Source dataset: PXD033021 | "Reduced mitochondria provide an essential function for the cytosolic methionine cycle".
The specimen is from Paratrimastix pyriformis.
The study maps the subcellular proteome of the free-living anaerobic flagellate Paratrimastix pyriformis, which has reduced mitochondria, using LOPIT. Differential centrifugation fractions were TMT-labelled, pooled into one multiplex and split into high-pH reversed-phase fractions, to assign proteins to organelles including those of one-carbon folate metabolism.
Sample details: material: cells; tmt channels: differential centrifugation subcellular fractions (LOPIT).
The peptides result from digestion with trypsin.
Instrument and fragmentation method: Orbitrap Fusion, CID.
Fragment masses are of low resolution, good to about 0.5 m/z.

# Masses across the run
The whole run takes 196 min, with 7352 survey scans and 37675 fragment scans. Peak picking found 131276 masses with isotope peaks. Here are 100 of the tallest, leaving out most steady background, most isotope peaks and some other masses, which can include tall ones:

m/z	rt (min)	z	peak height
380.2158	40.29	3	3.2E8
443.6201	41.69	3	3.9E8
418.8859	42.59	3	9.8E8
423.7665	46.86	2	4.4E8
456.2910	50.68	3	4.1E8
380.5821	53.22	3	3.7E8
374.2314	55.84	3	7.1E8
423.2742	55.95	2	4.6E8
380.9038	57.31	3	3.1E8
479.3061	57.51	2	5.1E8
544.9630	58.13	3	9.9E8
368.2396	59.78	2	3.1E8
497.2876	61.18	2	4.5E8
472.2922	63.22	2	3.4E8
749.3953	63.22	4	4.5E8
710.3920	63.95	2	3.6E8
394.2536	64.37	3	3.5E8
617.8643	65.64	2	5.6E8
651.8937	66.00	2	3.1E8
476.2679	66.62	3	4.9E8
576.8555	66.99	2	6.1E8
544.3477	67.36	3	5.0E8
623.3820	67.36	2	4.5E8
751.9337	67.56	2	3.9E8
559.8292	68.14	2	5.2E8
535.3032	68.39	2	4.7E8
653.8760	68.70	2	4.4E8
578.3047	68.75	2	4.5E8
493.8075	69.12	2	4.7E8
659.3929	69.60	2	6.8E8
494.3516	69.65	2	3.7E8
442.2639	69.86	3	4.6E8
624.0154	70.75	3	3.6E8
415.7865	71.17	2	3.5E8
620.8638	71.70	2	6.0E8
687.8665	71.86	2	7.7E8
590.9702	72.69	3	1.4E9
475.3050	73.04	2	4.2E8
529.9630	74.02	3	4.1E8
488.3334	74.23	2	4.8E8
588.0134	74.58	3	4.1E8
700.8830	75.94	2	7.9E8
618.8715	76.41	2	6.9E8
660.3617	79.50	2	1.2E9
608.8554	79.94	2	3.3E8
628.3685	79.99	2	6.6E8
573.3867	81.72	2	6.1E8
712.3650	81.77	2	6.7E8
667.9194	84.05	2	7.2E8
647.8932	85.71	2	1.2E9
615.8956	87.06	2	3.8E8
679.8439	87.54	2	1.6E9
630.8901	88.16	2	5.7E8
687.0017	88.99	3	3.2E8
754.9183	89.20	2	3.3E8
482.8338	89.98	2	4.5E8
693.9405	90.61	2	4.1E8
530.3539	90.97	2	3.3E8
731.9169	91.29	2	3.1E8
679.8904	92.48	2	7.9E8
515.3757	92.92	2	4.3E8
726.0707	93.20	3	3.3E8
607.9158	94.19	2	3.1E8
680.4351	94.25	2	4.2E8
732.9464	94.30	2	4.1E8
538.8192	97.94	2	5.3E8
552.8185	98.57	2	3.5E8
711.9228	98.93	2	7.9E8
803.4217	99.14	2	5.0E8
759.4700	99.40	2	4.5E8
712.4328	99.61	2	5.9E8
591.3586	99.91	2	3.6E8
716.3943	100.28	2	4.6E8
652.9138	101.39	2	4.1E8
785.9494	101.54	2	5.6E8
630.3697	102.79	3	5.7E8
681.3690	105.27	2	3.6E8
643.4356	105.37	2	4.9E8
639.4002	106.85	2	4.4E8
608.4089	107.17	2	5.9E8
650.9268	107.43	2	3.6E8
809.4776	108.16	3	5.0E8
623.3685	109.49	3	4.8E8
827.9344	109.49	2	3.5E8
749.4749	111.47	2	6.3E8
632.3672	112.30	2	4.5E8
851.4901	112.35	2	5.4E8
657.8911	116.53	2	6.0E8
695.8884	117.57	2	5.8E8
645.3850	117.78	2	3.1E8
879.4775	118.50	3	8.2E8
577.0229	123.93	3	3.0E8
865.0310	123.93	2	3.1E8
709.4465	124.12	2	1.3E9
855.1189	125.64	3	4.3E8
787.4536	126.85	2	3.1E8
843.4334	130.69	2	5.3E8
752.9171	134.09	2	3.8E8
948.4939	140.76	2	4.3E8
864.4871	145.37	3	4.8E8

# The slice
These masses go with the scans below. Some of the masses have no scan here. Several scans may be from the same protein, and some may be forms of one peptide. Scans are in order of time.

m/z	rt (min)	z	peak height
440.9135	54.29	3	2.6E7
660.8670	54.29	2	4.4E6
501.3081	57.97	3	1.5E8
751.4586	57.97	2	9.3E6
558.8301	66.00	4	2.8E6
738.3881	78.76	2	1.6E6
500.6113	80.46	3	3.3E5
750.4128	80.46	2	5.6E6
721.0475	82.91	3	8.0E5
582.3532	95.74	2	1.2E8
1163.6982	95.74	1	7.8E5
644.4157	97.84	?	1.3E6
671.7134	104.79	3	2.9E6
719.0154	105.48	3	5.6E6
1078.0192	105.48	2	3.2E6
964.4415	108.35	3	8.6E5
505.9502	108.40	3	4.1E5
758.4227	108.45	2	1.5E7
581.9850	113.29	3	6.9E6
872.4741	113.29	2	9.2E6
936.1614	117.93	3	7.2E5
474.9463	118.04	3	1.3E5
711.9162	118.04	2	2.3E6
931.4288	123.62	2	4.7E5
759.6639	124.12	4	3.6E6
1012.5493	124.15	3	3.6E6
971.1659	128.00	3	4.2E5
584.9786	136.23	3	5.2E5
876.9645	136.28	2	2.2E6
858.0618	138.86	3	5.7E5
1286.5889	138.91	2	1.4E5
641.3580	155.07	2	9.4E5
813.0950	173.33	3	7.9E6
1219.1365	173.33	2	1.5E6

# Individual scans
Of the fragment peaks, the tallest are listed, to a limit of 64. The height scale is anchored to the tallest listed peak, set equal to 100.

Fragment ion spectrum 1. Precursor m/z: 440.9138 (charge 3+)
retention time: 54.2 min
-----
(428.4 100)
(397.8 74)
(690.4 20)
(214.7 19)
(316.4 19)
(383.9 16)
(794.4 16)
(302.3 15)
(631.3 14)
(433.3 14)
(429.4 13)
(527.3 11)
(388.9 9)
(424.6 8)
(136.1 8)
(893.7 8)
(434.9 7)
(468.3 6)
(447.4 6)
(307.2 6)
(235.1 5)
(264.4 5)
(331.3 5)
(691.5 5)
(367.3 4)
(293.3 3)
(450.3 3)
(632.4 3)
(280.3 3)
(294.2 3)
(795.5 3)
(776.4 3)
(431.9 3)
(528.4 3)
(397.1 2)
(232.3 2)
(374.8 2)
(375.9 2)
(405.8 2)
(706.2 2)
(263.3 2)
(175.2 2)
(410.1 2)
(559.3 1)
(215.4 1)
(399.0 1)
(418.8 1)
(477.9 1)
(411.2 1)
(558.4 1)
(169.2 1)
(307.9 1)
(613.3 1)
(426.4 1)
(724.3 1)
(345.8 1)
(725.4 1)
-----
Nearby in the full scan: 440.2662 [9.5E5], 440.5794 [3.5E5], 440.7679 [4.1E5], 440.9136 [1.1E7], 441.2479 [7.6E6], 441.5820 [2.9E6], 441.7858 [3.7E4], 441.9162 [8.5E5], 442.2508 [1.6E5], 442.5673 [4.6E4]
Peptide: [TMT6plex]-HTYYVPVGR
Confidence in the match: very high
Protein: Uncharacterized protein (PAPYR_6440, A0ABQ8UF94)
Labelled peaks: 136.1 = Imm-Y; 214.7 = y4(2+); 264.4 = y5(2+); 316.4 = b3(2+); 331.3 = y3; 367.3 = b1; 388.9 = b4-18(2+); 397.8 = b4(2+); 428.4 = y4; 429.4 = y4+i; 447.4 = b5(2+); 450.3 = b2-18; 468.3 = b2; 527.3 = y5; 528.4 = y5+i; 631.3 = b3; 632.4 = b3+i; 690.4 = y6; 691.5 = y6+i; 776.4 = b4-18; 794.4 = b4; 795.5 = b4+i

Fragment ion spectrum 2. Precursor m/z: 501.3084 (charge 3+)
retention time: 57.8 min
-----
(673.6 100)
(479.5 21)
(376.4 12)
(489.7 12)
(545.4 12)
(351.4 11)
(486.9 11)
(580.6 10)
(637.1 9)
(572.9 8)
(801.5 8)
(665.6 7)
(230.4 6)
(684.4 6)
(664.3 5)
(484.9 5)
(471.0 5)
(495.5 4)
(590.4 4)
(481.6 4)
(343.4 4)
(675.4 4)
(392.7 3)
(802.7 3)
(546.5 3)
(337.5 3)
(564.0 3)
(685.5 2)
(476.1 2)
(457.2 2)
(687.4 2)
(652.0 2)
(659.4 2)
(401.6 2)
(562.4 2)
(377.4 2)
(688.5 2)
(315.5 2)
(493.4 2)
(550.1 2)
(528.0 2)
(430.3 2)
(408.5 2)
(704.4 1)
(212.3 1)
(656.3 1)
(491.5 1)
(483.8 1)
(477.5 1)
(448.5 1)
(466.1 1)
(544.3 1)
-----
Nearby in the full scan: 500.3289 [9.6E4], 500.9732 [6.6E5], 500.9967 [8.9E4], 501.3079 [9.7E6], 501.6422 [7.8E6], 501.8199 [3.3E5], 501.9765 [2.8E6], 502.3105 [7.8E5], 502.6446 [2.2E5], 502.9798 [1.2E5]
Peptide: [TMT6plex]-ISDRPNTLK[TMT6plex]
Confidence in the match: very high
Protein: Uncharacterized protein (PAPYR_6440, A0ABQ8UF94)
Labelled peaks: 343.4 = b1; 351.4 = b4(2+); 376.4 = y1; 377.4 = y1+i; 401.6 = y5(2+); 479.5 = y6(2+); 489.7 = y2; 545.4 = b3; 546.5 = b3+i; 564.0 = b8(2+); 580.6 = y8(2+); 590.4 = y3; 801.5 = y5

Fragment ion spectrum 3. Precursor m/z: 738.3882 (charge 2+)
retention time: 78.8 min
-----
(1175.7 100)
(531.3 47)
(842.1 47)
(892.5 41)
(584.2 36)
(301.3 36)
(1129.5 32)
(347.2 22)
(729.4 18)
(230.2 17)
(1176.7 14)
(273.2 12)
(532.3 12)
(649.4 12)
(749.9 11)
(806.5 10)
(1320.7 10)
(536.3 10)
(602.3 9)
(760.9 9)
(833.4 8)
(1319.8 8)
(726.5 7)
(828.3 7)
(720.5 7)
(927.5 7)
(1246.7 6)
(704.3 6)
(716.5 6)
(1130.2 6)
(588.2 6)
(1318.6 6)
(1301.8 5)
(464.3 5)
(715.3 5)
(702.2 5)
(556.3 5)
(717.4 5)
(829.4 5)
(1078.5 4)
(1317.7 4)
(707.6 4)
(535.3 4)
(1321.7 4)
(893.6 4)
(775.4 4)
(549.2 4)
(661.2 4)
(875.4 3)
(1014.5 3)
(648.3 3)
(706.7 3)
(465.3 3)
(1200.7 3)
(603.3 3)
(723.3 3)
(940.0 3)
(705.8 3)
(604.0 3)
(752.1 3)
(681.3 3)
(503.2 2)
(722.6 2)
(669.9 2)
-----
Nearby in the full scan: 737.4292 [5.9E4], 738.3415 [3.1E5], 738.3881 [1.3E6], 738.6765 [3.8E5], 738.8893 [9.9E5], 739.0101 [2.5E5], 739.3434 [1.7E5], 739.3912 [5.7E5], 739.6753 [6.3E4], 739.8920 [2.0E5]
Peptide: [TMT6plex]-APGEPFVSDATR
Confidence in the match: very high
Protein: Ubiquitin carboxyl-terminal hydrolase 47 (PAPYR_2360, A0ABQ8UT95)
Labelled peaks: 273.2 = a1; 301.3 = b1; 347.2 = y3; 549.2 = y5; 556.3 = a4; 584.2 = b4; 648.3 = y6; 681.3 = b5; 729.4 = p-18(2+); 828.3 = b6; 829.4 = b6+i; 875.4 = y8-17; 892.5 = y8; 893.6 = y8+i; 927.5 = b7; 1014.5 = b8; 1078.5 = y10; 1129.5 = b9; 1175.7 = y11; 1176.7 = y11+i; 1200.7 = b10; 1301.8 = b11

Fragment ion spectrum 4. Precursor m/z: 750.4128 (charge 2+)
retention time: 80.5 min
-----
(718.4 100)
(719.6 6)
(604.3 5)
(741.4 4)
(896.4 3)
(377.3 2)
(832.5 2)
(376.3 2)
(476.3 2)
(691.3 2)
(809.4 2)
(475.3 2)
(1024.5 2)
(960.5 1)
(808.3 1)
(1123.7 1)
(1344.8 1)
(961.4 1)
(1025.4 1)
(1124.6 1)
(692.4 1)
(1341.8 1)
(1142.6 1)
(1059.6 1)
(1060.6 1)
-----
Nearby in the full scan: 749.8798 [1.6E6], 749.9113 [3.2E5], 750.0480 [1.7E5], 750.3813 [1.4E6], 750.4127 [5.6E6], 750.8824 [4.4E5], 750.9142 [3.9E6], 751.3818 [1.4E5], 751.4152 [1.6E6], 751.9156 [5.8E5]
Peptide: [TMT6plex]-FVGM[Oxidation]TDEVK[TMT6plex]
Confidence in the match: very high
Protein: Uncharacterized protein (PAPYR_6440, A0ABQ8UF94)
Labelled peaks: 376.3 = y1; 377.3 = b1; 475.3 = y2; 604.3 = y3; 741.4 = p-18(2+); 896.4 = b6

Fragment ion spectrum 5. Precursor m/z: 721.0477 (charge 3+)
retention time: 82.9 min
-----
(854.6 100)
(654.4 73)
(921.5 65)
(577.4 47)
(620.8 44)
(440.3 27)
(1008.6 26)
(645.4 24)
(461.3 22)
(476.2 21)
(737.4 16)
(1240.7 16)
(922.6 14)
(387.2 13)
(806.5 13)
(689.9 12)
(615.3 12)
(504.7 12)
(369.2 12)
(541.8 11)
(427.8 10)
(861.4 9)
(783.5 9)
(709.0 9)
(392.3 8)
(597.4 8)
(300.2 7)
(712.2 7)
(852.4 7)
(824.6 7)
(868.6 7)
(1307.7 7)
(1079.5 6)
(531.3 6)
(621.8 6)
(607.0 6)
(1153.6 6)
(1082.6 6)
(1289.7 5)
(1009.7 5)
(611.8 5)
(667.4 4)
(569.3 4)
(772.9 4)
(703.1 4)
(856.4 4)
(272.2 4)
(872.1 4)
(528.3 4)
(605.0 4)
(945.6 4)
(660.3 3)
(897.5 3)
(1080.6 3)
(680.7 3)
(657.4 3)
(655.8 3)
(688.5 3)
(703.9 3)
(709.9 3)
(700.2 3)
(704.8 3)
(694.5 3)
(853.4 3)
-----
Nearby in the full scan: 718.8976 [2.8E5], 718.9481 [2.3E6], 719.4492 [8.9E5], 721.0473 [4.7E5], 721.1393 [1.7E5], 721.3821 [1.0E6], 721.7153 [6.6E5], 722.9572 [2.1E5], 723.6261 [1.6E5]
Peptide: [TMT6plex]-VGAASPAAPMASPSPAEPAPR
Confidence in the match: very high
Protein: Ubiquitin carboxyl-terminal hydrolase 47 (PAPYR_2360, A0ABQ8UT95)
Labelled peaks: 272.2 = y2; 369.2 = y7(2+) or b2-17; 427.8 = b8(2+); 440.3 = y4; 461.3 = y9(2+); 504.7 = y10(2+); 528.3 = b4; 531.3 = y11-18(2+); 541.8 = b10(2+); 569.3 = y5; 577.4 = b11(2+); 611.8 = b12-18(2+); 615.3 = b5; 620.8 = b12(2+); 645.4 = y13-18(2+); 654.4 = y13(2+); 689.9 = y14(2+); 694.5 = b6-18; 737.4 = y7; 783.5 = b7; 806.5 = y8-18; 854.6 = b8; 861.4 = b17(2+); 921.5 = y9; 922.6 = y9+i; 945.6 = b19(2+); 1008.6 = y10; 1009.7 = y10+i; 1079.5 = y11; 1080.6 = y11+i; 1082.6 = b10; 1153.6 = b11; 1240.7 = b12; 1307.7 = y13

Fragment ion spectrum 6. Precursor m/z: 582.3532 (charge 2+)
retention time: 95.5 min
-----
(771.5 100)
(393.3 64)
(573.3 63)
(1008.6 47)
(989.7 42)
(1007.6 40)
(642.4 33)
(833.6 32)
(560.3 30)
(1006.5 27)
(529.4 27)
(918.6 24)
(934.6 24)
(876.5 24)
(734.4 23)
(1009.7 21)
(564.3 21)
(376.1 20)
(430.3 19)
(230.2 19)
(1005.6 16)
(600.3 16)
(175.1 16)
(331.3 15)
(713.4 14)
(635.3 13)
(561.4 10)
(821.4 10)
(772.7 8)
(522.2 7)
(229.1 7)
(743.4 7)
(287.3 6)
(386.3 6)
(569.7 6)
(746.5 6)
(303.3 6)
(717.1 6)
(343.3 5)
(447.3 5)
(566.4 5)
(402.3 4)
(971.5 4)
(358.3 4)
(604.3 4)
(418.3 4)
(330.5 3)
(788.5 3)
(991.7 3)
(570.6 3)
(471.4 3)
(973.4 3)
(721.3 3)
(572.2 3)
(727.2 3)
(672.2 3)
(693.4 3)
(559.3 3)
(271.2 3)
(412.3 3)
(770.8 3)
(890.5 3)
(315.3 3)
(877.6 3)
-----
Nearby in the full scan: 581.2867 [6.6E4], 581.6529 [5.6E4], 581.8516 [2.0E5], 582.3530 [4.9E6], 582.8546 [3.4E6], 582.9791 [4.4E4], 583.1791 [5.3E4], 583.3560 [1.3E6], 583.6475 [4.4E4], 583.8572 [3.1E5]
Peptide: [TMT6plex]-TVVIEFAR
Confidence in the match: very high
Protein: Uncharacterized protein (PAPYR_6440, A0ABQ8UF94)
Labelled peaks: 175.1 = y1; 229.1 = y2-17; 303.3 = a1; 331.3 = b1; 376.1 = y3-17; 393.3 = y3; 402.3 = a2; 412.3 = b2-18; 430.3 = b2; 522.2 = y4; 529.4 = b3; 573.3 = p-18(2+); 635.3 = y5; 642.4 = b4; 734.4 = y6; 771.5 = b5; 833.6 = y7; 918.6 = b6; 971.5 = b7-18; 989.7 = b7

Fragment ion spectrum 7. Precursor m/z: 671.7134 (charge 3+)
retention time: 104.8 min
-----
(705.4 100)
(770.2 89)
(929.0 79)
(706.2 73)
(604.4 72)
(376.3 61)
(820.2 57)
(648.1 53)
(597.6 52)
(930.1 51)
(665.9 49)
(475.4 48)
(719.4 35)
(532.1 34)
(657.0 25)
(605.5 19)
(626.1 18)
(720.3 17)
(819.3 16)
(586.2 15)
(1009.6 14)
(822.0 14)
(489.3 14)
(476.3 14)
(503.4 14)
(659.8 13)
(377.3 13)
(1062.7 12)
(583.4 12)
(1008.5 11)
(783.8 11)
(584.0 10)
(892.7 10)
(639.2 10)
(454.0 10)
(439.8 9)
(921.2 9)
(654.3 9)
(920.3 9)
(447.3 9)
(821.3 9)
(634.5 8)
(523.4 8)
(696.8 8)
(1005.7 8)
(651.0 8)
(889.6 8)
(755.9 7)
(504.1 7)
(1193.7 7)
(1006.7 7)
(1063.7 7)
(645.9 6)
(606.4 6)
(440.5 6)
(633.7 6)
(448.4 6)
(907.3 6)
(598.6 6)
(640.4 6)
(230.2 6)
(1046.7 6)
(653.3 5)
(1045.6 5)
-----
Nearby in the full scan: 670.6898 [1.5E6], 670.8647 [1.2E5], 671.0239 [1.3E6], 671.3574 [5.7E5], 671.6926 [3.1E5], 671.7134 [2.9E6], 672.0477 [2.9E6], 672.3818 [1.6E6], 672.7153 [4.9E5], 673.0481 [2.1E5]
Relative to scan 4, this peptide measures about 513.31 Da heavier. The peaks in common include scan 4's y1, y2 and y3.
Peptide: [TMT6plex]-LRPYFVGMTDEVK[TMT6plex]
Confidence in the match: very high
Protein: Uncharacterized protein (PAPYR_6440, A0ABQ8UF94)
Labelled peaks: 376.3 = y1; 377.3 = y1+i; 454.0 = b5(2+); 475.4 = y2; 503.4 = b6(2+); 532.1 = b7(2+); 597.6 = b8(2+); 604.4 = y3; 605.5 = y3+i; 648.1 = b9(2+); 665.9 = p-18(3+); 705.4 = b10(2+); 719.4 = y4; 720.3 = y4+i; 770.2 = b11(2+); 819.3 = b12(2+); 889.6 = b5-17; 1005.7 = b6; 1008.5 = y7; 1045.6 = b7-17; 1062.7 = b7; 1063.7 = b7+i; 1193.7 = b8

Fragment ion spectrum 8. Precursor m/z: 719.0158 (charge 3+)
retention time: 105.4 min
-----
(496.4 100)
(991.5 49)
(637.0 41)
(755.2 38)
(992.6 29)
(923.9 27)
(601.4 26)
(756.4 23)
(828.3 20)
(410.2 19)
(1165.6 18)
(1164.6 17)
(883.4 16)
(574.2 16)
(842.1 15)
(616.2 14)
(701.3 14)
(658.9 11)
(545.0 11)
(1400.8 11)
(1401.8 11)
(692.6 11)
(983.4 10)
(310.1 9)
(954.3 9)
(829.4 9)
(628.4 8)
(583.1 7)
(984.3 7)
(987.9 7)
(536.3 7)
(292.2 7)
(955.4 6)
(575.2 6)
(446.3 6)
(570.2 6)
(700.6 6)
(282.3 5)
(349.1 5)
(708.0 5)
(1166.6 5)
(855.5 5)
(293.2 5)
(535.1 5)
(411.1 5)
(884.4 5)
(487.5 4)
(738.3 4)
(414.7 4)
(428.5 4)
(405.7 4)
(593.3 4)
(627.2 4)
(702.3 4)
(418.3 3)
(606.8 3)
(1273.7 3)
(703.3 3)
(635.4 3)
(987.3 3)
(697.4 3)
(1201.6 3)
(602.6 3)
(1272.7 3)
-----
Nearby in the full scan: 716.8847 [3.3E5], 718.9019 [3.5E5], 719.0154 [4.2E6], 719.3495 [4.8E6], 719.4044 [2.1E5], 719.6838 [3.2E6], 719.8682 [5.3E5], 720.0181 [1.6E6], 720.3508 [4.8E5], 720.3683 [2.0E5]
Peptide: [TMT6plex]-GGPEGSNYPIAQPQGYQY
Confidence in the match: high
Protein: Uncharacterized protein (PAPYR_6440, A0ABQ8UF94)
Labelled peaks: 292.2 = y2-18; 310.1 = y2; 496.4 = b8(2+); 545.0 = b9(2+); 570.2 = b4; 601.4 = b10(2+); 627.2 = b5; 637.0 = b11(2+); 701.3 = b12(2+); 738.3 = y6-17; 755.2 = y6; 828.3 = b7; 829.4 = b7+i; 842.1 = b15(2+); 883.4 = y7; 884.4 = y7+i; 923.9 = b16(2+); 954.3 = y8; 955.4 = y8+i; 991.5 = b8; 992.6 = b8+i; 1164.6 = y10; 1201.6 = b10; 1272.7 = b11; 1400.8 = b12; 1401.8 = b12+i

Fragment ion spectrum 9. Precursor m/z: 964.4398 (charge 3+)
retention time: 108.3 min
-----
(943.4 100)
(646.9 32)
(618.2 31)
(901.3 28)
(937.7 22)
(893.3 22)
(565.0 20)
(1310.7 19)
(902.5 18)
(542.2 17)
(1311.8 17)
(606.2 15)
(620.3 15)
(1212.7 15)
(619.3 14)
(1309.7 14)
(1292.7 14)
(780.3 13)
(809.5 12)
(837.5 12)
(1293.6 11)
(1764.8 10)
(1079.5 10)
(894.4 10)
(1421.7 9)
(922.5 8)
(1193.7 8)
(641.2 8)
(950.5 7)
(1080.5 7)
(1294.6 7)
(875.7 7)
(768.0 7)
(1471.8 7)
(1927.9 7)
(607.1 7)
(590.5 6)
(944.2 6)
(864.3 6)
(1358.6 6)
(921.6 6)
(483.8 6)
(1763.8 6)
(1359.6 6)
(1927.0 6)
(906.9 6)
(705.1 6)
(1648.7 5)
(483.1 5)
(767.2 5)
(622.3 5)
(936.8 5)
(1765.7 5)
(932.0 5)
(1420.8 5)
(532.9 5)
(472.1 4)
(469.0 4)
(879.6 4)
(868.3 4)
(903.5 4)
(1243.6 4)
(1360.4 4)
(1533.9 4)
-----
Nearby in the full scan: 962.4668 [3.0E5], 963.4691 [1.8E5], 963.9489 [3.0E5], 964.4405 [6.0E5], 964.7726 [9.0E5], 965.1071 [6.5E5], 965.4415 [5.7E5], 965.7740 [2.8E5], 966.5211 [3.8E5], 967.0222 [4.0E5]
Peptide: [TMT6plex]-ENFC[Carbamidomethyl]IGENVQLDDYPYVHM[Oxidation]M[Oxidation]R
Confidence in the match: very high
Protein: Uncharacterized protein (PAPYR_6440, A0ABQ8UF94)
Labelled peaks: 565.0 = y8(2+); 606.2 = y4; 607.1 = y4+i; 620.3 = b3; 622.3 = y9(2+); 646.9 = b9(2+); 780.3 = b4; 868.3 = y6; 893.3 = b5; 894.4 = b5+i; 906.9 = y14(2+); 922.5 = a6; 950.5 = b6; 1079.5 = b7; 1080.5 = b7+i; 1243.6 = y9; 1292.7 = b9; 1293.6 = b9+i; 1358.6 = y10; 1359.6 = y10+i; 1420.8 = b10; 1471.8 = y11; 1533.9 = b11; 1648.7 = b12; 1763.8 = b13; 1927.0 = b14; 1927.9 = b14+i

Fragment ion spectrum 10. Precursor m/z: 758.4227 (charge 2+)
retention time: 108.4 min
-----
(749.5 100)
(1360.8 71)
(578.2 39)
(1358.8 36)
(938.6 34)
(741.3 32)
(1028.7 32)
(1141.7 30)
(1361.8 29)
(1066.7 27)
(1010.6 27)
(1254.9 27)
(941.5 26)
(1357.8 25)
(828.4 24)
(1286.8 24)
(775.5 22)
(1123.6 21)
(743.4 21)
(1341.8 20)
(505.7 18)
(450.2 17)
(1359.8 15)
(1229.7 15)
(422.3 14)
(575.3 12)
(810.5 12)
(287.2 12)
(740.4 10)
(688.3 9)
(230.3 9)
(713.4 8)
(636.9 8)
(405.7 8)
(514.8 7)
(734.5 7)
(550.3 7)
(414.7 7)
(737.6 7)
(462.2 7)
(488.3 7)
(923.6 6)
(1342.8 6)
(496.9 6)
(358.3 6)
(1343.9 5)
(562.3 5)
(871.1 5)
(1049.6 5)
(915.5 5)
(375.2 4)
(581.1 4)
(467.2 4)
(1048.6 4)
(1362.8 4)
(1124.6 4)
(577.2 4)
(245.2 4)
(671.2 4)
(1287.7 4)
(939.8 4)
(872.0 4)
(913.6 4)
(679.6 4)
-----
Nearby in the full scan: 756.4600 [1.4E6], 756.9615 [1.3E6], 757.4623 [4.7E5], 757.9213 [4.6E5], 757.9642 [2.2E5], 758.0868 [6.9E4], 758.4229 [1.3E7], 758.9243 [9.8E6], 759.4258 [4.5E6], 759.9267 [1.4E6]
Peptide: [TMT6plex]-GYQYSLSLLSR
Confidence in the match: very high
Protein: Uncharacterized protein (PAPYR_6440, A0ABQ8UF94)
Labelled peaks: 245.2 = y2-17; 287.2 = b1; 358.3 = y3-17; 375.2 = y3; 422.3 = a2; 450.2 = b2; 488.3 = y4; 550.3 = a3; 575.3 = y5; 578.2 = b3; 688.3 = y6; 713.4 = a4; 741.3 = b4; 749.5 = p-18(2+); 775.5 = y7; 810.5 = b5-18; 828.4 = b5; 913.6 = a6; 923.6 = b6-18; 938.6 = y8; 941.5 = b6; 1010.6 = b7-18; 1028.7 = b7; 1048.6 = y9-18; 1049.6 = y9-17; 1066.7 = y9; 1123.6 = b8-18; 1141.7 = b8; 1229.7 = y10; 1254.9 = b9; 1341.8 = b10; 1342.8 = b10+i

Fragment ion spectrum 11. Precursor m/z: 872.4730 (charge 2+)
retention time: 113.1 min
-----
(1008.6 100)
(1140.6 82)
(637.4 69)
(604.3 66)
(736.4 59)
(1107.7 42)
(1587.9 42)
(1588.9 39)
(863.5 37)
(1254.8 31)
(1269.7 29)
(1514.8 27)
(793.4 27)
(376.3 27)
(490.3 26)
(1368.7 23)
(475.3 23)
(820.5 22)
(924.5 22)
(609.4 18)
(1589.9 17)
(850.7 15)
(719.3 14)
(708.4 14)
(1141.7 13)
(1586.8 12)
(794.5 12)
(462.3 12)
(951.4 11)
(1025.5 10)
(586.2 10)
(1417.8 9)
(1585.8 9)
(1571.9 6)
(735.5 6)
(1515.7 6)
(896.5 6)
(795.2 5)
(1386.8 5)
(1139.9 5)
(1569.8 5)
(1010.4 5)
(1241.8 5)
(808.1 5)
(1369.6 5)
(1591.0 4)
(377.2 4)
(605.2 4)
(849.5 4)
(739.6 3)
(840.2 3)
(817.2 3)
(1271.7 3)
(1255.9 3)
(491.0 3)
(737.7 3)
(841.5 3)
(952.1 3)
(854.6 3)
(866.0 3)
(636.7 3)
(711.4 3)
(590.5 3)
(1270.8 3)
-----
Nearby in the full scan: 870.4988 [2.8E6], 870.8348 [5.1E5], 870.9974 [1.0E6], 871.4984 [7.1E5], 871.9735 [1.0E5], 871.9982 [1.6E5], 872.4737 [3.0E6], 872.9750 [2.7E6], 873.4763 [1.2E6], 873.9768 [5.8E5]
Against scan 7, the neutral mass is about 269.19 Da lighter. The peaks in common include that scan's y1, y2, y3, y4 and y7. Shifted by that mass: that scan's b6 to 736.4 (b4 here), b7 to 793.4 (b5 here), b8 to 924.5 (b6 here).
Peptide: [TMT6plex]-PYFVGMTDEVK[TMT6plex]
Confidence in the match: very high
Protein: Uncharacterized protein (PAPYR_6440, A0ABQ8UF94)
Labelled peaks: 376.3 = y1; 377.2 = y1+i; 462.3 = a2; 475.3 = y2; 490.3 = b2; 604.3 = y3; 605.2 = y3+i; 609.4 = a3; 637.4 = b3; 708.4 = a4; 719.3 = y4; 736.4 = b4; 793.4 = b5; 794.5 = b5+i; 820.5 = y5; 863.5 = p-18(2+); 896.5 = a6; 924.5 = b6; 951.4 = y6; 1008.6 = y7; 1025.5 = b7; 1107.7 = y8; 1140.6 = b8; 1141.7 = b8+i; 1254.8 = y9; 1255.9 = y9+i; 1269.7 = b9; 1270.8 = b9+i; 1368.7 = b10; 1369.6 = b10+i; 1417.8 = y10

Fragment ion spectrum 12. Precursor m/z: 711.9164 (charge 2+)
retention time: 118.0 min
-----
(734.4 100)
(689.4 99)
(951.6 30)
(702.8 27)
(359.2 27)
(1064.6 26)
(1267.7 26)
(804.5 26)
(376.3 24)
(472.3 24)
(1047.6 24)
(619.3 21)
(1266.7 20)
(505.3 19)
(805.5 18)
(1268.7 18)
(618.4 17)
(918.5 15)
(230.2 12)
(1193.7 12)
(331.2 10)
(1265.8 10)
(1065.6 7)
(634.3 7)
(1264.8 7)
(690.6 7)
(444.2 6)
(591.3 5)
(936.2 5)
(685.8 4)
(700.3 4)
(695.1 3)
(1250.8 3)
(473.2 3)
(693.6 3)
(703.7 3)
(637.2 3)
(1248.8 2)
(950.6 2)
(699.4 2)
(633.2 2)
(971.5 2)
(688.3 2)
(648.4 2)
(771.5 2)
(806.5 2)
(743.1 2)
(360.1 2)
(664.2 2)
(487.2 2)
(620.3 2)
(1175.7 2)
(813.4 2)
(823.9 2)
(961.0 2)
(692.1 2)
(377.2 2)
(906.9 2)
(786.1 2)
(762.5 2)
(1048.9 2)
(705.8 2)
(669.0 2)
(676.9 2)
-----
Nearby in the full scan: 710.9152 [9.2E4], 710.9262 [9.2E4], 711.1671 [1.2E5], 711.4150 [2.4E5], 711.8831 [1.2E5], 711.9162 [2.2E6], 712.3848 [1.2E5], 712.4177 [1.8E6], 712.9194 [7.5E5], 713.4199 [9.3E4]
Peptide: [TMT6plex]-ELFDALEK[TMT6plex]
Confidence in the match: very high
Protein: Ubiquitin carboxyl-terminal hydrolase 47 (PAPYR_2360, A0ABQ8UT95)
Labelled peaks: 331.2 = a1; 359.2 = b1; 360.1 = b1+i; 376.3 = y1; 377.2 = y1+i; 444.2 = a2; 472.3 = b2; 473.2 = b2+i; 505.3 = y2; 591.3 = a3; 618.4 = y3; 619.3 = b3; 620.3 = b3+i; 689.4 = y4; 690.6 = y4+i; 702.8 = p-18(2+); 734.4 = b4; 804.5 = y5; 805.5 = b5; 806.5 = b5+i; 918.5 = b6; 951.6 = y6; 1047.6 = b7 or y7-17; 1064.6 = y7; 1065.6 = y7+i

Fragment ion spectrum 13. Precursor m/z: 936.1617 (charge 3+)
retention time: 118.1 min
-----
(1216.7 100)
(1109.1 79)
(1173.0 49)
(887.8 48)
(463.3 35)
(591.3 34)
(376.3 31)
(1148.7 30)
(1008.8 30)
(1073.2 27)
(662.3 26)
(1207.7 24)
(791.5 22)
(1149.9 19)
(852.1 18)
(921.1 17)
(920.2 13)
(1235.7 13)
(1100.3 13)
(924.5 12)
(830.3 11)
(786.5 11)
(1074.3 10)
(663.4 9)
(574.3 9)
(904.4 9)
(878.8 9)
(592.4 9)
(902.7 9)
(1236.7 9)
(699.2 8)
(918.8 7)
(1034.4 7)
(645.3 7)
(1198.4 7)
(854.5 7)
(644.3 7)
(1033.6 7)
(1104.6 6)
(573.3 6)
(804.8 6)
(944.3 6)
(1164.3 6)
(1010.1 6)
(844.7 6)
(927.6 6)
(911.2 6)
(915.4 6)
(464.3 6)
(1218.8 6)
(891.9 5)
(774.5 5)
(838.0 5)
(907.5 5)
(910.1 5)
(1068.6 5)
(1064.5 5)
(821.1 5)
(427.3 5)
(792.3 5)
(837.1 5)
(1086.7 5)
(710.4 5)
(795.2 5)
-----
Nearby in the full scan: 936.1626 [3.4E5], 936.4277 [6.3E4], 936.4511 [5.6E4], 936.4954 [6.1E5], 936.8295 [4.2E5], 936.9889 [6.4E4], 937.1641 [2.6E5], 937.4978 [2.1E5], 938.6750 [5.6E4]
Peptide: NLLAEEHVEISPEQLALEEAQSK[TMT6plex]
Confidence in the match: very high
Protein: Transmembrane CLPTM1 family protein (PAPYR_3652, A0ABQ8UM54)
Labelled peaks: 376.3 = y1; 463.3 = y2; 464.3 = y2+i; 573.3 = y3-18; 574.3 = y3-17; 591.3 = y3; 592.4 = y3+i; 644.3 = y4-18; 662.3 = y4; 663.4 = y4+i; 774.5 = y5-17; 786.5 = y12(2+) or b14-18(2+); 791.5 = y5; 792.3 = y5+i; 830.3 = y13(2+); 852.1 = b15(2+); 887.8 = b16(2+); 944.3 = b17(2+); 1008.8 = b18(2+); 1033.6 = y7; 1073.2 = b19(2+); 1104.6 = y8; 1148.7 = b10; 1149.9 = b10+i; 1173.0 = b21(2+); 1198.4 = y19(2+); 1235.7 = b11; 1236.7 = b11+i

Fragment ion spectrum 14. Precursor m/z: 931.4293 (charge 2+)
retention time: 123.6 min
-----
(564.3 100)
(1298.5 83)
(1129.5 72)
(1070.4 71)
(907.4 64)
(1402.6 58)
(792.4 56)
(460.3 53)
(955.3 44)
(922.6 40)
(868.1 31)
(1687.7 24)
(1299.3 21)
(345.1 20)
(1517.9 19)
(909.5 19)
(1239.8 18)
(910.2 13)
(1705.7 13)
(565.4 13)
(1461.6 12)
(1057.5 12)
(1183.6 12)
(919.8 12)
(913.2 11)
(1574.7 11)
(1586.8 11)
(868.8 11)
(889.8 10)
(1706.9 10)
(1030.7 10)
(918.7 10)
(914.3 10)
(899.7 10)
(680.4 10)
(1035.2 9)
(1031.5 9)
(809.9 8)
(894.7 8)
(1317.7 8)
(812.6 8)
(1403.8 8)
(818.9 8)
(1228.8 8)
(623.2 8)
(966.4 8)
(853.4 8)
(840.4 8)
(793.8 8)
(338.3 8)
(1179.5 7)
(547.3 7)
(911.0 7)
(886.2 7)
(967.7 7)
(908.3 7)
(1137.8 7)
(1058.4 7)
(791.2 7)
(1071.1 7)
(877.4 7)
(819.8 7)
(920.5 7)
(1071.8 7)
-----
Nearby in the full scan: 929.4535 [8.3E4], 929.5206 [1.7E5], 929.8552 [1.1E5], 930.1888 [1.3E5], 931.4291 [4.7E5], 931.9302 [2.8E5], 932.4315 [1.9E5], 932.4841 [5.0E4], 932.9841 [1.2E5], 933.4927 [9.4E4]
Peptide: [TMT6plex]-DDYGC[Carbamidomethyl]DDIDYLLR
Confidence in the match: very high
Protein: Uncharacterized protein (PAPYR_6440, A0ABQ8UF94)
Labelled peaks: 345.1 = b1; 460.3 = b2; 547.3 = y4-17; 564.3 = y4; 565.4 = y4+i; 623.2 = b3; 680.4 = b4; 792.4 = y6; 840.4 = b5; 907.4 = y7; 908.3 = y7+i; 922.6 = p-18(2+); 955.3 = b6; 1070.4 = b7; 1183.6 = b8; 1298.5 = b9; 1402.6 = y11; 1403.8 = y11+i; 1461.6 = b10; 1574.7 = b11; 1687.7 = b12

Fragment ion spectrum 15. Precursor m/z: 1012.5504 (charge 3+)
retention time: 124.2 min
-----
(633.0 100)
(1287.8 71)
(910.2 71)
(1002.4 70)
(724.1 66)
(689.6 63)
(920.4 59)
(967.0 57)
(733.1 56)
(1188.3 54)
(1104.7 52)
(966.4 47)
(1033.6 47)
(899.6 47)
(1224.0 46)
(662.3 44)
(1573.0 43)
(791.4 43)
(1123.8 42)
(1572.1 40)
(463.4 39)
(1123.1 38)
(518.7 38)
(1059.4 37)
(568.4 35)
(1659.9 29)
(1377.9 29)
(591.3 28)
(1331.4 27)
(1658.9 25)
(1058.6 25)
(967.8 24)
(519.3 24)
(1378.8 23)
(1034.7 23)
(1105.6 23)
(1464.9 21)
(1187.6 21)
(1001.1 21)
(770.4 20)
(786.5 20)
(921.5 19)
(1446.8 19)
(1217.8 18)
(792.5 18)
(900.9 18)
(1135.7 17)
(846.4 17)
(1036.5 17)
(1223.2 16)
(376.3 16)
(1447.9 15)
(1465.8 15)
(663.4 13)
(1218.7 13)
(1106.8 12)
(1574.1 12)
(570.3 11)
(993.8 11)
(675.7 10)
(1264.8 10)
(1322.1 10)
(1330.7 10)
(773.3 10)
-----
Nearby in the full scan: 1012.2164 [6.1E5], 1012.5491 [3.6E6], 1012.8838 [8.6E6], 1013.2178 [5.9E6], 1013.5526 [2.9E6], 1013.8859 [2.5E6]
Relative to scan 13, the neutral mass is about 229.17 Da heavier. Recurring here: that scan's y1, y2, y3, y4, y5, y7 and y8. Shifted by that mass, divided by the ion's charge: scan 13's b10 to 1377.9, b11 to 1464.9, b15(2+) to 967.0, b16(2+) to 1002.4, b17(2+) to 1058.6.
Peptide: [TMT6plex]-NLLAEEHVEISPEQLALEEAQSK[TMT6plex]
Confidence in the match: very high
Protein: Transmembrane CLPTM1 family protein (PAPYR_3652, A0ABQ8UM54)
Labelled peaks: 376.3 = y1; 463.4 = y2; 518.7 = b7(2+); 568.4 = b8(2+); 570.3 = b3; 591.3 = y3; 633.0 = b9(2+); 662.3 = y4; 663.4 = y4+i; 689.6 = b10(2+); 724.1 = b11-18(2+); 733.1 = b11(2+); 770.4 = b5; 786.5 = y12(2+); 791.4 = y5; 792.5 = y5+i; 846.4 = b13(2+); 899.6 = b6; 900.9 = b14-18(2+); 910.2 = b14(2+); 920.4 = y6; 921.5 = y6+i; 967.0 = b15(2+); 1002.4 = b16(2+); 1033.6 = y7; 1034.7 = y7+i; 1036.5 = b7; 1058.6 = b17(2+); 1104.7 = y8; 1105.6 = y8+i; 1123.1 = b18(2+); 1135.7 = b8; 1187.6 = b19(2+); 1217.8 = y9; 1218.7 = y9+i; 1223.2 = b20(2+); 1264.8 = b9; 1330.7 = b22(2+); 1377.9 = b10; 1378.8 = b10+i; 1446.8 = b11-18; 1447.9 = b11-18+i; 1464.9 = b11; 1465.8 = b11+i; 1572.1 = y12; 1573.0 = y12+i; 1658.9 = y13; 1659.9 = y13+i

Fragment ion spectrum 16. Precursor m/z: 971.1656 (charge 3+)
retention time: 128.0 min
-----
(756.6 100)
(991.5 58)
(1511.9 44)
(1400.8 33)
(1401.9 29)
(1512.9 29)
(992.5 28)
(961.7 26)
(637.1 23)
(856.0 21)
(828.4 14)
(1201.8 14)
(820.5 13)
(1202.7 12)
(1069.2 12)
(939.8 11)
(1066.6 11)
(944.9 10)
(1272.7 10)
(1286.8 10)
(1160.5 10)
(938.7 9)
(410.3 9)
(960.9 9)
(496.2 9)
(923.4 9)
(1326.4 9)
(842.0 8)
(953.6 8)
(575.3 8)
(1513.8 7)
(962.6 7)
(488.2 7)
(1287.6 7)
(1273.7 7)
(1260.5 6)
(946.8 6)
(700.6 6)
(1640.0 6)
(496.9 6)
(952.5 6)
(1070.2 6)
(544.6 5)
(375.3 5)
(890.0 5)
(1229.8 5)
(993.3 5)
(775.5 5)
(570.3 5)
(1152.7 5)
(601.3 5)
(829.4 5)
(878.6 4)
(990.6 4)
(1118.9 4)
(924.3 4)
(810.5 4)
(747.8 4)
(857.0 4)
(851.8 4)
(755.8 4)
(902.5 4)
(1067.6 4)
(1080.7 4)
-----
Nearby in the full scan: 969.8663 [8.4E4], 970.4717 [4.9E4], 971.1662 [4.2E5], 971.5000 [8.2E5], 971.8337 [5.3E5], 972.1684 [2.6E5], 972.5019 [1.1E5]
Compared with scan 8, this peptide measures about 756.45 Da heavier. Recurring here: scan 8's b4, b7, b8, b10, b11, b11(2+), b12 and b15(2+). Moved by the same mass, divided by the ion's charge: scan 8's b9(2+) to 923.4 (b16(2+) here), y2 to 1066.6 (y9 here), y6 to 1511.9 (y13 here), y7 to 1640.0 (y14 here).
Peptide: [TMT6plex]-GGPEGSNYPIAQPQGYQYSLSLLSR
Confidence in the match: very high
Protein: Uncharacterized protein (PAPYR_6440, A0ABQ8UF94)
Labelled peaks: 375.3 = y3; 570.3 = b4; 637.1 = b11(2+); 756.6 = y13(2+); 775.5 = y7; 810.5 = b7-18; 820.5 = y14(2+); 828.4 = b7; 829.4 = b7+i; 842.0 = b15(2+); 856.0 = y15(2+); 923.4 = b16(2+); 938.7 = y8; 960.9 = y17(2+); 991.5 = b8; 992.5 = b8+i; 1066.6 = y9; 1067.6 = y9+i; 1069.2 = b18(2+); 1201.8 = b10; 1202.7 = b10+i; 1229.8 = y10; 1272.7 = b11; 1273.7 = b11+i; 1286.8 = y11; 1287.6 = y11+i; 1400.8 = b12; 1401.9 = b12+i; 1511.9 = y13; 1512.9 = y13+i; 1640.0 = y14

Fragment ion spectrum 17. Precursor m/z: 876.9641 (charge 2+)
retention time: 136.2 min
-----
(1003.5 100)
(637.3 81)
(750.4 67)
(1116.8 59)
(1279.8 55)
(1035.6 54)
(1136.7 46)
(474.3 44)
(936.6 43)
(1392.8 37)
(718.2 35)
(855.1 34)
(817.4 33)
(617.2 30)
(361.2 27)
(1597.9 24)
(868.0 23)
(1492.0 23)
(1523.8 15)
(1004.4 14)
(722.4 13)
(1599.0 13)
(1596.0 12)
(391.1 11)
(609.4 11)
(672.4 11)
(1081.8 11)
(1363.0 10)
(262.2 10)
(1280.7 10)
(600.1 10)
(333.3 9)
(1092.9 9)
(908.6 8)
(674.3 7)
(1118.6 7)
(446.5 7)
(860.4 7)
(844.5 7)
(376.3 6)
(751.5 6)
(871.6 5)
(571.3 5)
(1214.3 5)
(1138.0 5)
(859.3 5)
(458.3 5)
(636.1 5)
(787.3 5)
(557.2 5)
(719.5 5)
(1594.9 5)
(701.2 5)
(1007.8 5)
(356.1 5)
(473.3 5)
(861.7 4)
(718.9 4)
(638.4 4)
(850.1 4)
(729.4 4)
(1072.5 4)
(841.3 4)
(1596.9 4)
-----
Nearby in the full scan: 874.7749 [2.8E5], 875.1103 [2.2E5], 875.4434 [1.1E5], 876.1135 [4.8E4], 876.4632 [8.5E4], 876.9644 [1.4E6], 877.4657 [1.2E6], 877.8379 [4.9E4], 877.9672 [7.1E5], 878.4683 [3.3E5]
Peptide: [TMT6plex]-MLYIWVTPEESR
Confidence in the match: very high
Protein: Uncharacterized protein (PAPYR_6440, A0ABQ8UF94)
Labelled peaks: 262.2 = y2; 333.3 = a1; 361.2 = b1; 391.1 = y3; 446.5 = a2; 474.3 = b2; 609.4 = a3; 617.2 = y5; 637.3 = b3; 638.4 = b3+i; 701.2 = y6-17; 718.2 = y6; 722.4 = a4; 750.4 = b4; 751.5 = b4+i; 817.4 = y7; 868.0 = p-18(2+); 908.6 = a5; 936.6 = b5; 1003.5 = y8; 1004.4 = y8+i; 1035.6 = b6; 1116.8 = y9; 1118.6 = b7-18; 1136.7 = b7; 1279.8 = y10; 1280.7 = y10+i; 1363.0 = b9; 1392.8 = y11; 1492.0 = b10

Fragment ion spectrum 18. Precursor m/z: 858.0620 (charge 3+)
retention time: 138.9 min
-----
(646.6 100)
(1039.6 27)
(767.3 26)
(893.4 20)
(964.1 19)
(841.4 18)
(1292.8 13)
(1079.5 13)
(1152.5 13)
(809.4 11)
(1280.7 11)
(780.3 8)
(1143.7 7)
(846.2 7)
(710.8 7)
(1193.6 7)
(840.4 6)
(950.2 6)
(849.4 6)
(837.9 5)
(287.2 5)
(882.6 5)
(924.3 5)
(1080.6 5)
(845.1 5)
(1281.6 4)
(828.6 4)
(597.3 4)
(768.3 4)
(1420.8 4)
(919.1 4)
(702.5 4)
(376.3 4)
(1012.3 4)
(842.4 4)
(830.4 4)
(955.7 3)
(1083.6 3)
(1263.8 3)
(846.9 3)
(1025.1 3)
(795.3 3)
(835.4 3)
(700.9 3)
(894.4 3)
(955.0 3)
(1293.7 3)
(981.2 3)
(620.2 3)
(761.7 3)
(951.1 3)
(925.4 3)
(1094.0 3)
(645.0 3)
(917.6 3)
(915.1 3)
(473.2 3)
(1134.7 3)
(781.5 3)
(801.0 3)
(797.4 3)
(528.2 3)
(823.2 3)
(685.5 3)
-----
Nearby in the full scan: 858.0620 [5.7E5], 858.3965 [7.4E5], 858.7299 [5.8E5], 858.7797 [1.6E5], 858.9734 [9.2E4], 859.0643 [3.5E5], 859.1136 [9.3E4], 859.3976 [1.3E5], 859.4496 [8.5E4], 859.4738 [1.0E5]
Against scan 9, this peptide measures about 319.13 Da lighter. The peaks in common include scan 9's b3, b4, b5, b7, b9 and b10. Shifted by that mass: that scan's y4 to 287.2 (y2 here), y9 to 924.3 (y7 here), y10 to 1039.6 (y8 here), y11 to 1152.5 (y9 here).
Peptide: [TMT6plex]-ENFC[Carbamidomethyl]IGENVQLDDYPYVHM
Confidence in the match: very high
Protein: Uncharacterized protein (PAPYR_6440, A0ABQ8UF94)
Labelled peaks: 287.2 = y2; 473.2 = b2; 620.2 = b3; 646.6 = b9(2+) or y5; 710.8 = b10(2+); 767.3 = b11(2+); 780.3 = b4; 809.4 = y6; 840.4 = y14(2+); 882.6 = b13(2+); 893.4 = b5; 894.4 = b5+i; 924.3 = y7; 925.4 = y7+i; 964.1 = b14(2+); 1039.6 = y8; 1079.5 = b7; 1080.6 = b7+i; 1094.0 = b16(2+); 1143.7 = b17(2+); 1152.5 = y9; 1193.6 = b8; 1280.7 = y10; 1281.6 = y10+i; 1292.8 = b9; 1293.7 = b9+i; 1420.8 = b10

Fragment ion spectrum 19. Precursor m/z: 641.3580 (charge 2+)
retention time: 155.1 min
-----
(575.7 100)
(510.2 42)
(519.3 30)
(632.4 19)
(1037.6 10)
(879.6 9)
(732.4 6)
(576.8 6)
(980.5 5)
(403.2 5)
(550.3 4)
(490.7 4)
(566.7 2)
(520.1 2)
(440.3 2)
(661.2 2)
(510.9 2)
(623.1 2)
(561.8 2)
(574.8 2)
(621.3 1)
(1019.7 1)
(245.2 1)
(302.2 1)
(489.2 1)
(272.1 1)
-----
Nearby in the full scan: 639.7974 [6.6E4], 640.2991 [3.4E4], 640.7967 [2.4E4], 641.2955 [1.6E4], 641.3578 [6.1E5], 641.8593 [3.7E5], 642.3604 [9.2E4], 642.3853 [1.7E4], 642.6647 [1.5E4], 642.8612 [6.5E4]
Peptide: [TMT6plex]-GAMTAAFTGLL
Confidence in the match: very high
Protein: Uncharacterized protein (PAPYR_6440, A0ABQ8UF94)
Labelled peaks: 245.2 = y2; 302.2 = y3; 403.2 = y4; 550.3 = y5; 632.4 = p-18(2+); 732.4 = b6; 879.6 = b7; 980.5 = b8; 1037.6 = b9

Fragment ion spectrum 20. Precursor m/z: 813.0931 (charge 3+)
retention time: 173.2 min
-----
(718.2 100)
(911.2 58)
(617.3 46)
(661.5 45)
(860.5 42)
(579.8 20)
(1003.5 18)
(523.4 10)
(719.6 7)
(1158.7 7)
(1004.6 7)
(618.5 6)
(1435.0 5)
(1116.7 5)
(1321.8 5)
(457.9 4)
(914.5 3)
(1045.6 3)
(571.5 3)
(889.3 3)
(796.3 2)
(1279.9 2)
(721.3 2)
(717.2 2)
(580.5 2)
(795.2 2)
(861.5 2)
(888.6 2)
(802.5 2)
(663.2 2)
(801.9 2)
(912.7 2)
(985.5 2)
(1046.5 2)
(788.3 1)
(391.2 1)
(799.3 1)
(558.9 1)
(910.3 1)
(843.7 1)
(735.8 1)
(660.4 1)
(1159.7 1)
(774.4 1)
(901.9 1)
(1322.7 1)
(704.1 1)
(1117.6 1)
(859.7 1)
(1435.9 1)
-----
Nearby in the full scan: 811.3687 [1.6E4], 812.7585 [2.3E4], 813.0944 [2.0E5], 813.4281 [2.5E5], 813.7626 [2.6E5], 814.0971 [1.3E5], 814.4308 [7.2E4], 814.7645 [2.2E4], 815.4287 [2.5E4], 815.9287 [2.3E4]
Relative to scan 17, this peptide measures about 684.34 Da heavier. Shared peaks include that scan's y5, y8, y9 and y10. Shifted by that mass: scan 17's b1 to 1045.6 (b8 here), b2 to 1158.7 (b9 here), b3 to 1321.8 (b10 here), b4 to 1435.0 (b11 here).
Peptide: [TMT6plex]-DILSNAAMLYIWVTPEESR
Confidence in the match: very high
Protein: Uncharacterized protein (PAPYR_6440, A0ABQ8UF94)
Labelled peaks: 523.4 = b8(2+); 571.5 = b3; 579.8 = b9(2+); 617.3 = y5; 618.5 = y5+i; 661.5 = b10(2+); 718.2 = b11(2+) or y6; 860.5 = b13(2+); 911.2 = b14(2+); 914.5 = b7; 1003.5 = y8; 1004.6 = y8+i; 1045.6 = b8; 1046.5 = b8+i; 1116.7 = y9; 1117.6 = y9+i; 1158.7 = b9; 1159.7 = b9+i; 1279.9 = y10; 1321.8 = b10; 1322.7 = b10+i; 1435.0 = b11; 1435.9 = b11+i

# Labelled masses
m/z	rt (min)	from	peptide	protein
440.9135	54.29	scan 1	[TMT6plex]-HTYYVPVGR	Uncharacterized protein (A0ABQ8UF94)
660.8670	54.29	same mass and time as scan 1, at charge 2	[TMT6plex]-HTYYVPVGR	Uncharacterized protein (A0ABQ8UF94)
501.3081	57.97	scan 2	[TMT6plex]-ISDRPNTLK[TMT6plex]	Uncharacterized protein (A0ABQ8UF94)
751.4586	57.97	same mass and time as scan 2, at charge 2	[TMT6plex]-ISDRPNTLK[TMT6plex]	Uncharacterized protein (A0ABQ8UF94)
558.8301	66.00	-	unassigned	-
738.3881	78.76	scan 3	[TMT6plex]-APGEPFVSDATR	Ubiquitin carboxyl-terminal hydrolase 47 (A0ABQ8UT95)
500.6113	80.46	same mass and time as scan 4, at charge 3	[TMT6plex]-FVGM[Oxidation]TDEVK[TMT6plex]	Uncharacterized protein (A0ABQ8UF94)
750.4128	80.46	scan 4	[TMT6plex]-FVGM[Oxidation]TDEVK[TMT6plex]	Uncharacterized protein (A0ABQ8UF94)
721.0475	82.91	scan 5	[TMT6plex]-VGAASPAAPMASPSPAEPAPR	Ubiquitin carboxyl-terminal hydrolase 47 (A0ABQ8UT95)
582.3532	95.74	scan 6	[TMT6plex]-TVVIEFAR	Uncharacterized protein (A0ABQ8UF94)
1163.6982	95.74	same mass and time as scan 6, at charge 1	[TMT6plex]-TVVIEFAR	Uncharacterized protein (A0ABQ8UF94)
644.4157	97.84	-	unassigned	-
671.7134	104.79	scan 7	[TMT6plex]-LRPYFVGMTDEVK[TMT6plex]	Uncharacterized protein (A0ABQ8UF94)
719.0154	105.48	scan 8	[TMT6plex]-GGPEGSNYPIAQPQGYQY	Uncharacterized protein (A0ABQ8UF94)
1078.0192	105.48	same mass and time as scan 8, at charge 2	[TMT6plex]-GGPEGSNYPIAQPQGYQY	Uncharacterized protein (A0ABQ8UF94)
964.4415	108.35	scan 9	[TMT6plex]-ENFC[Carbamidomethyl]IGENVQLDDYPYVHM[Oxidation]M[Oxidation]R	Uncharacterized protein (A0ABQ8UF94)
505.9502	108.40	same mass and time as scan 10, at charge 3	[TMT6plex]-GYQYSLSLLSR	Uncharacterized protein (A0ABQ8UF94)
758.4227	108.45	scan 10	[TMT6plex]-GYQYSLSLLSR	Uncharacterized protein (A0ABQ8UF94)
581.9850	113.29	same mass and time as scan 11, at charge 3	[TMT6plex]-PYFVGMTDEVK[TMT6plex]	Uncharacterized protein (A0ABQ8UF94)
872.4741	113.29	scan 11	[TMT6plex]-PYFVGMTDEVK[TMT6plex]	Uncharacterized protein (A0ABQ8UF94)
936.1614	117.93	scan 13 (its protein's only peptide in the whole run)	NLLAEEHVEISPEQLALEEAQSK[TMT6plex]	Transmembrane CLPTM1 family protein (A0ABQ8UM54) (rests on one peptide)
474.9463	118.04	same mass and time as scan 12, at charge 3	[TMT6plex]-ELFDALEK[TMT6plex]	Ubiquitin carboxyl-terminal hydrolase 47 (A0ABQ8UT95)
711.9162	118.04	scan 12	[TMT6plex]-ELFDALEK[TMT6plex]	Ubiquitin carboxyl-terminal hydrolase 47 (A0ABQ8UT95)
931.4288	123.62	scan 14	[TMT6plex]-DDYGC[Carbamidomethyl]DDIDYLLR	Uncharacterized protein (A0ABQ8UF94)
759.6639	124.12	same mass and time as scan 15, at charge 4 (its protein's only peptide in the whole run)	[TMT6plex]-NLLAEEHVEISPEQLALEEAQSK[TMT6plex]	Transmembrane CLPTM1 family protein (A0ABQ8UM54) (rests on one peptide)
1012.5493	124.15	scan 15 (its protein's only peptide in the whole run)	[TMT6plex]-NLLAEEHVEISPEQLALEEAQSK[TMT6plex]	Transmembrane CLPTM1 family protein (A0ABQ8UM54) (rests on one peptide)
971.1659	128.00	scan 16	[TMT6plex]-GGPEGSNYPIAQPQGYQYSLSLLSR	Uncharacterized protein (A0ABQ8UF94)
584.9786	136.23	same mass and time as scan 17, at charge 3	[TMT6plex]-MLYIWVTPEESR	Uncharacterized protein (A0ABQ8UF94)
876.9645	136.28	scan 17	[TMT6plex]-MLYIWVTPEESR	Uncharacterized protein (A0ABQ8UF94)
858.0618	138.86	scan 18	[TMT6plex]-ENFC[Carbamidomethyl]IGENVQLDDYPYVHM	Uncharacterized protein (A0ABQ8UF94)
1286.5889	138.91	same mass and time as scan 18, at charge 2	[TMT6plex]-ENFC[Carbamidomethyl]IGENVQLDDYPYVHM	Uncharacterized protein (A0ABQ8UF94)
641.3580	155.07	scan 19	[TMT6plex]-GAMTAAFTGLL	Uncharacterized protein (A0ABQ8UF94)
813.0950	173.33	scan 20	[TMT6plex]-DILSNAAMLYIWVTPEESR	Uncharacterized protein (A0ABQ8UF94)
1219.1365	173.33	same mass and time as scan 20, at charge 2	[TMT6plex]-DILSNAAMLYIWVTPEESR	Uncharacterized protein (A0ABQ8UF94)

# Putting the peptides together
- Scans 1, 2, 4, 6, 7, 8, 9, 10, 11, 14, 16, 17, 18, 19 and 20: 15 peptides of Uncharacterized protein (PAPYR_6440, A0ABQ8UF94). These scans cover residues 37-57, 128-140, 170-221, 248-269, 276-284 and 312-322 of its 332 residues.
- Scans 3, 5 and 12: 3 peptides of Ubiquitin carboxyl-terminal hydrolase 47 (PAPYR_2360, A0ABQ8UT95). These scans cover residues 420-427, 1679-1699 and 1749-1760 of its 2256 residues.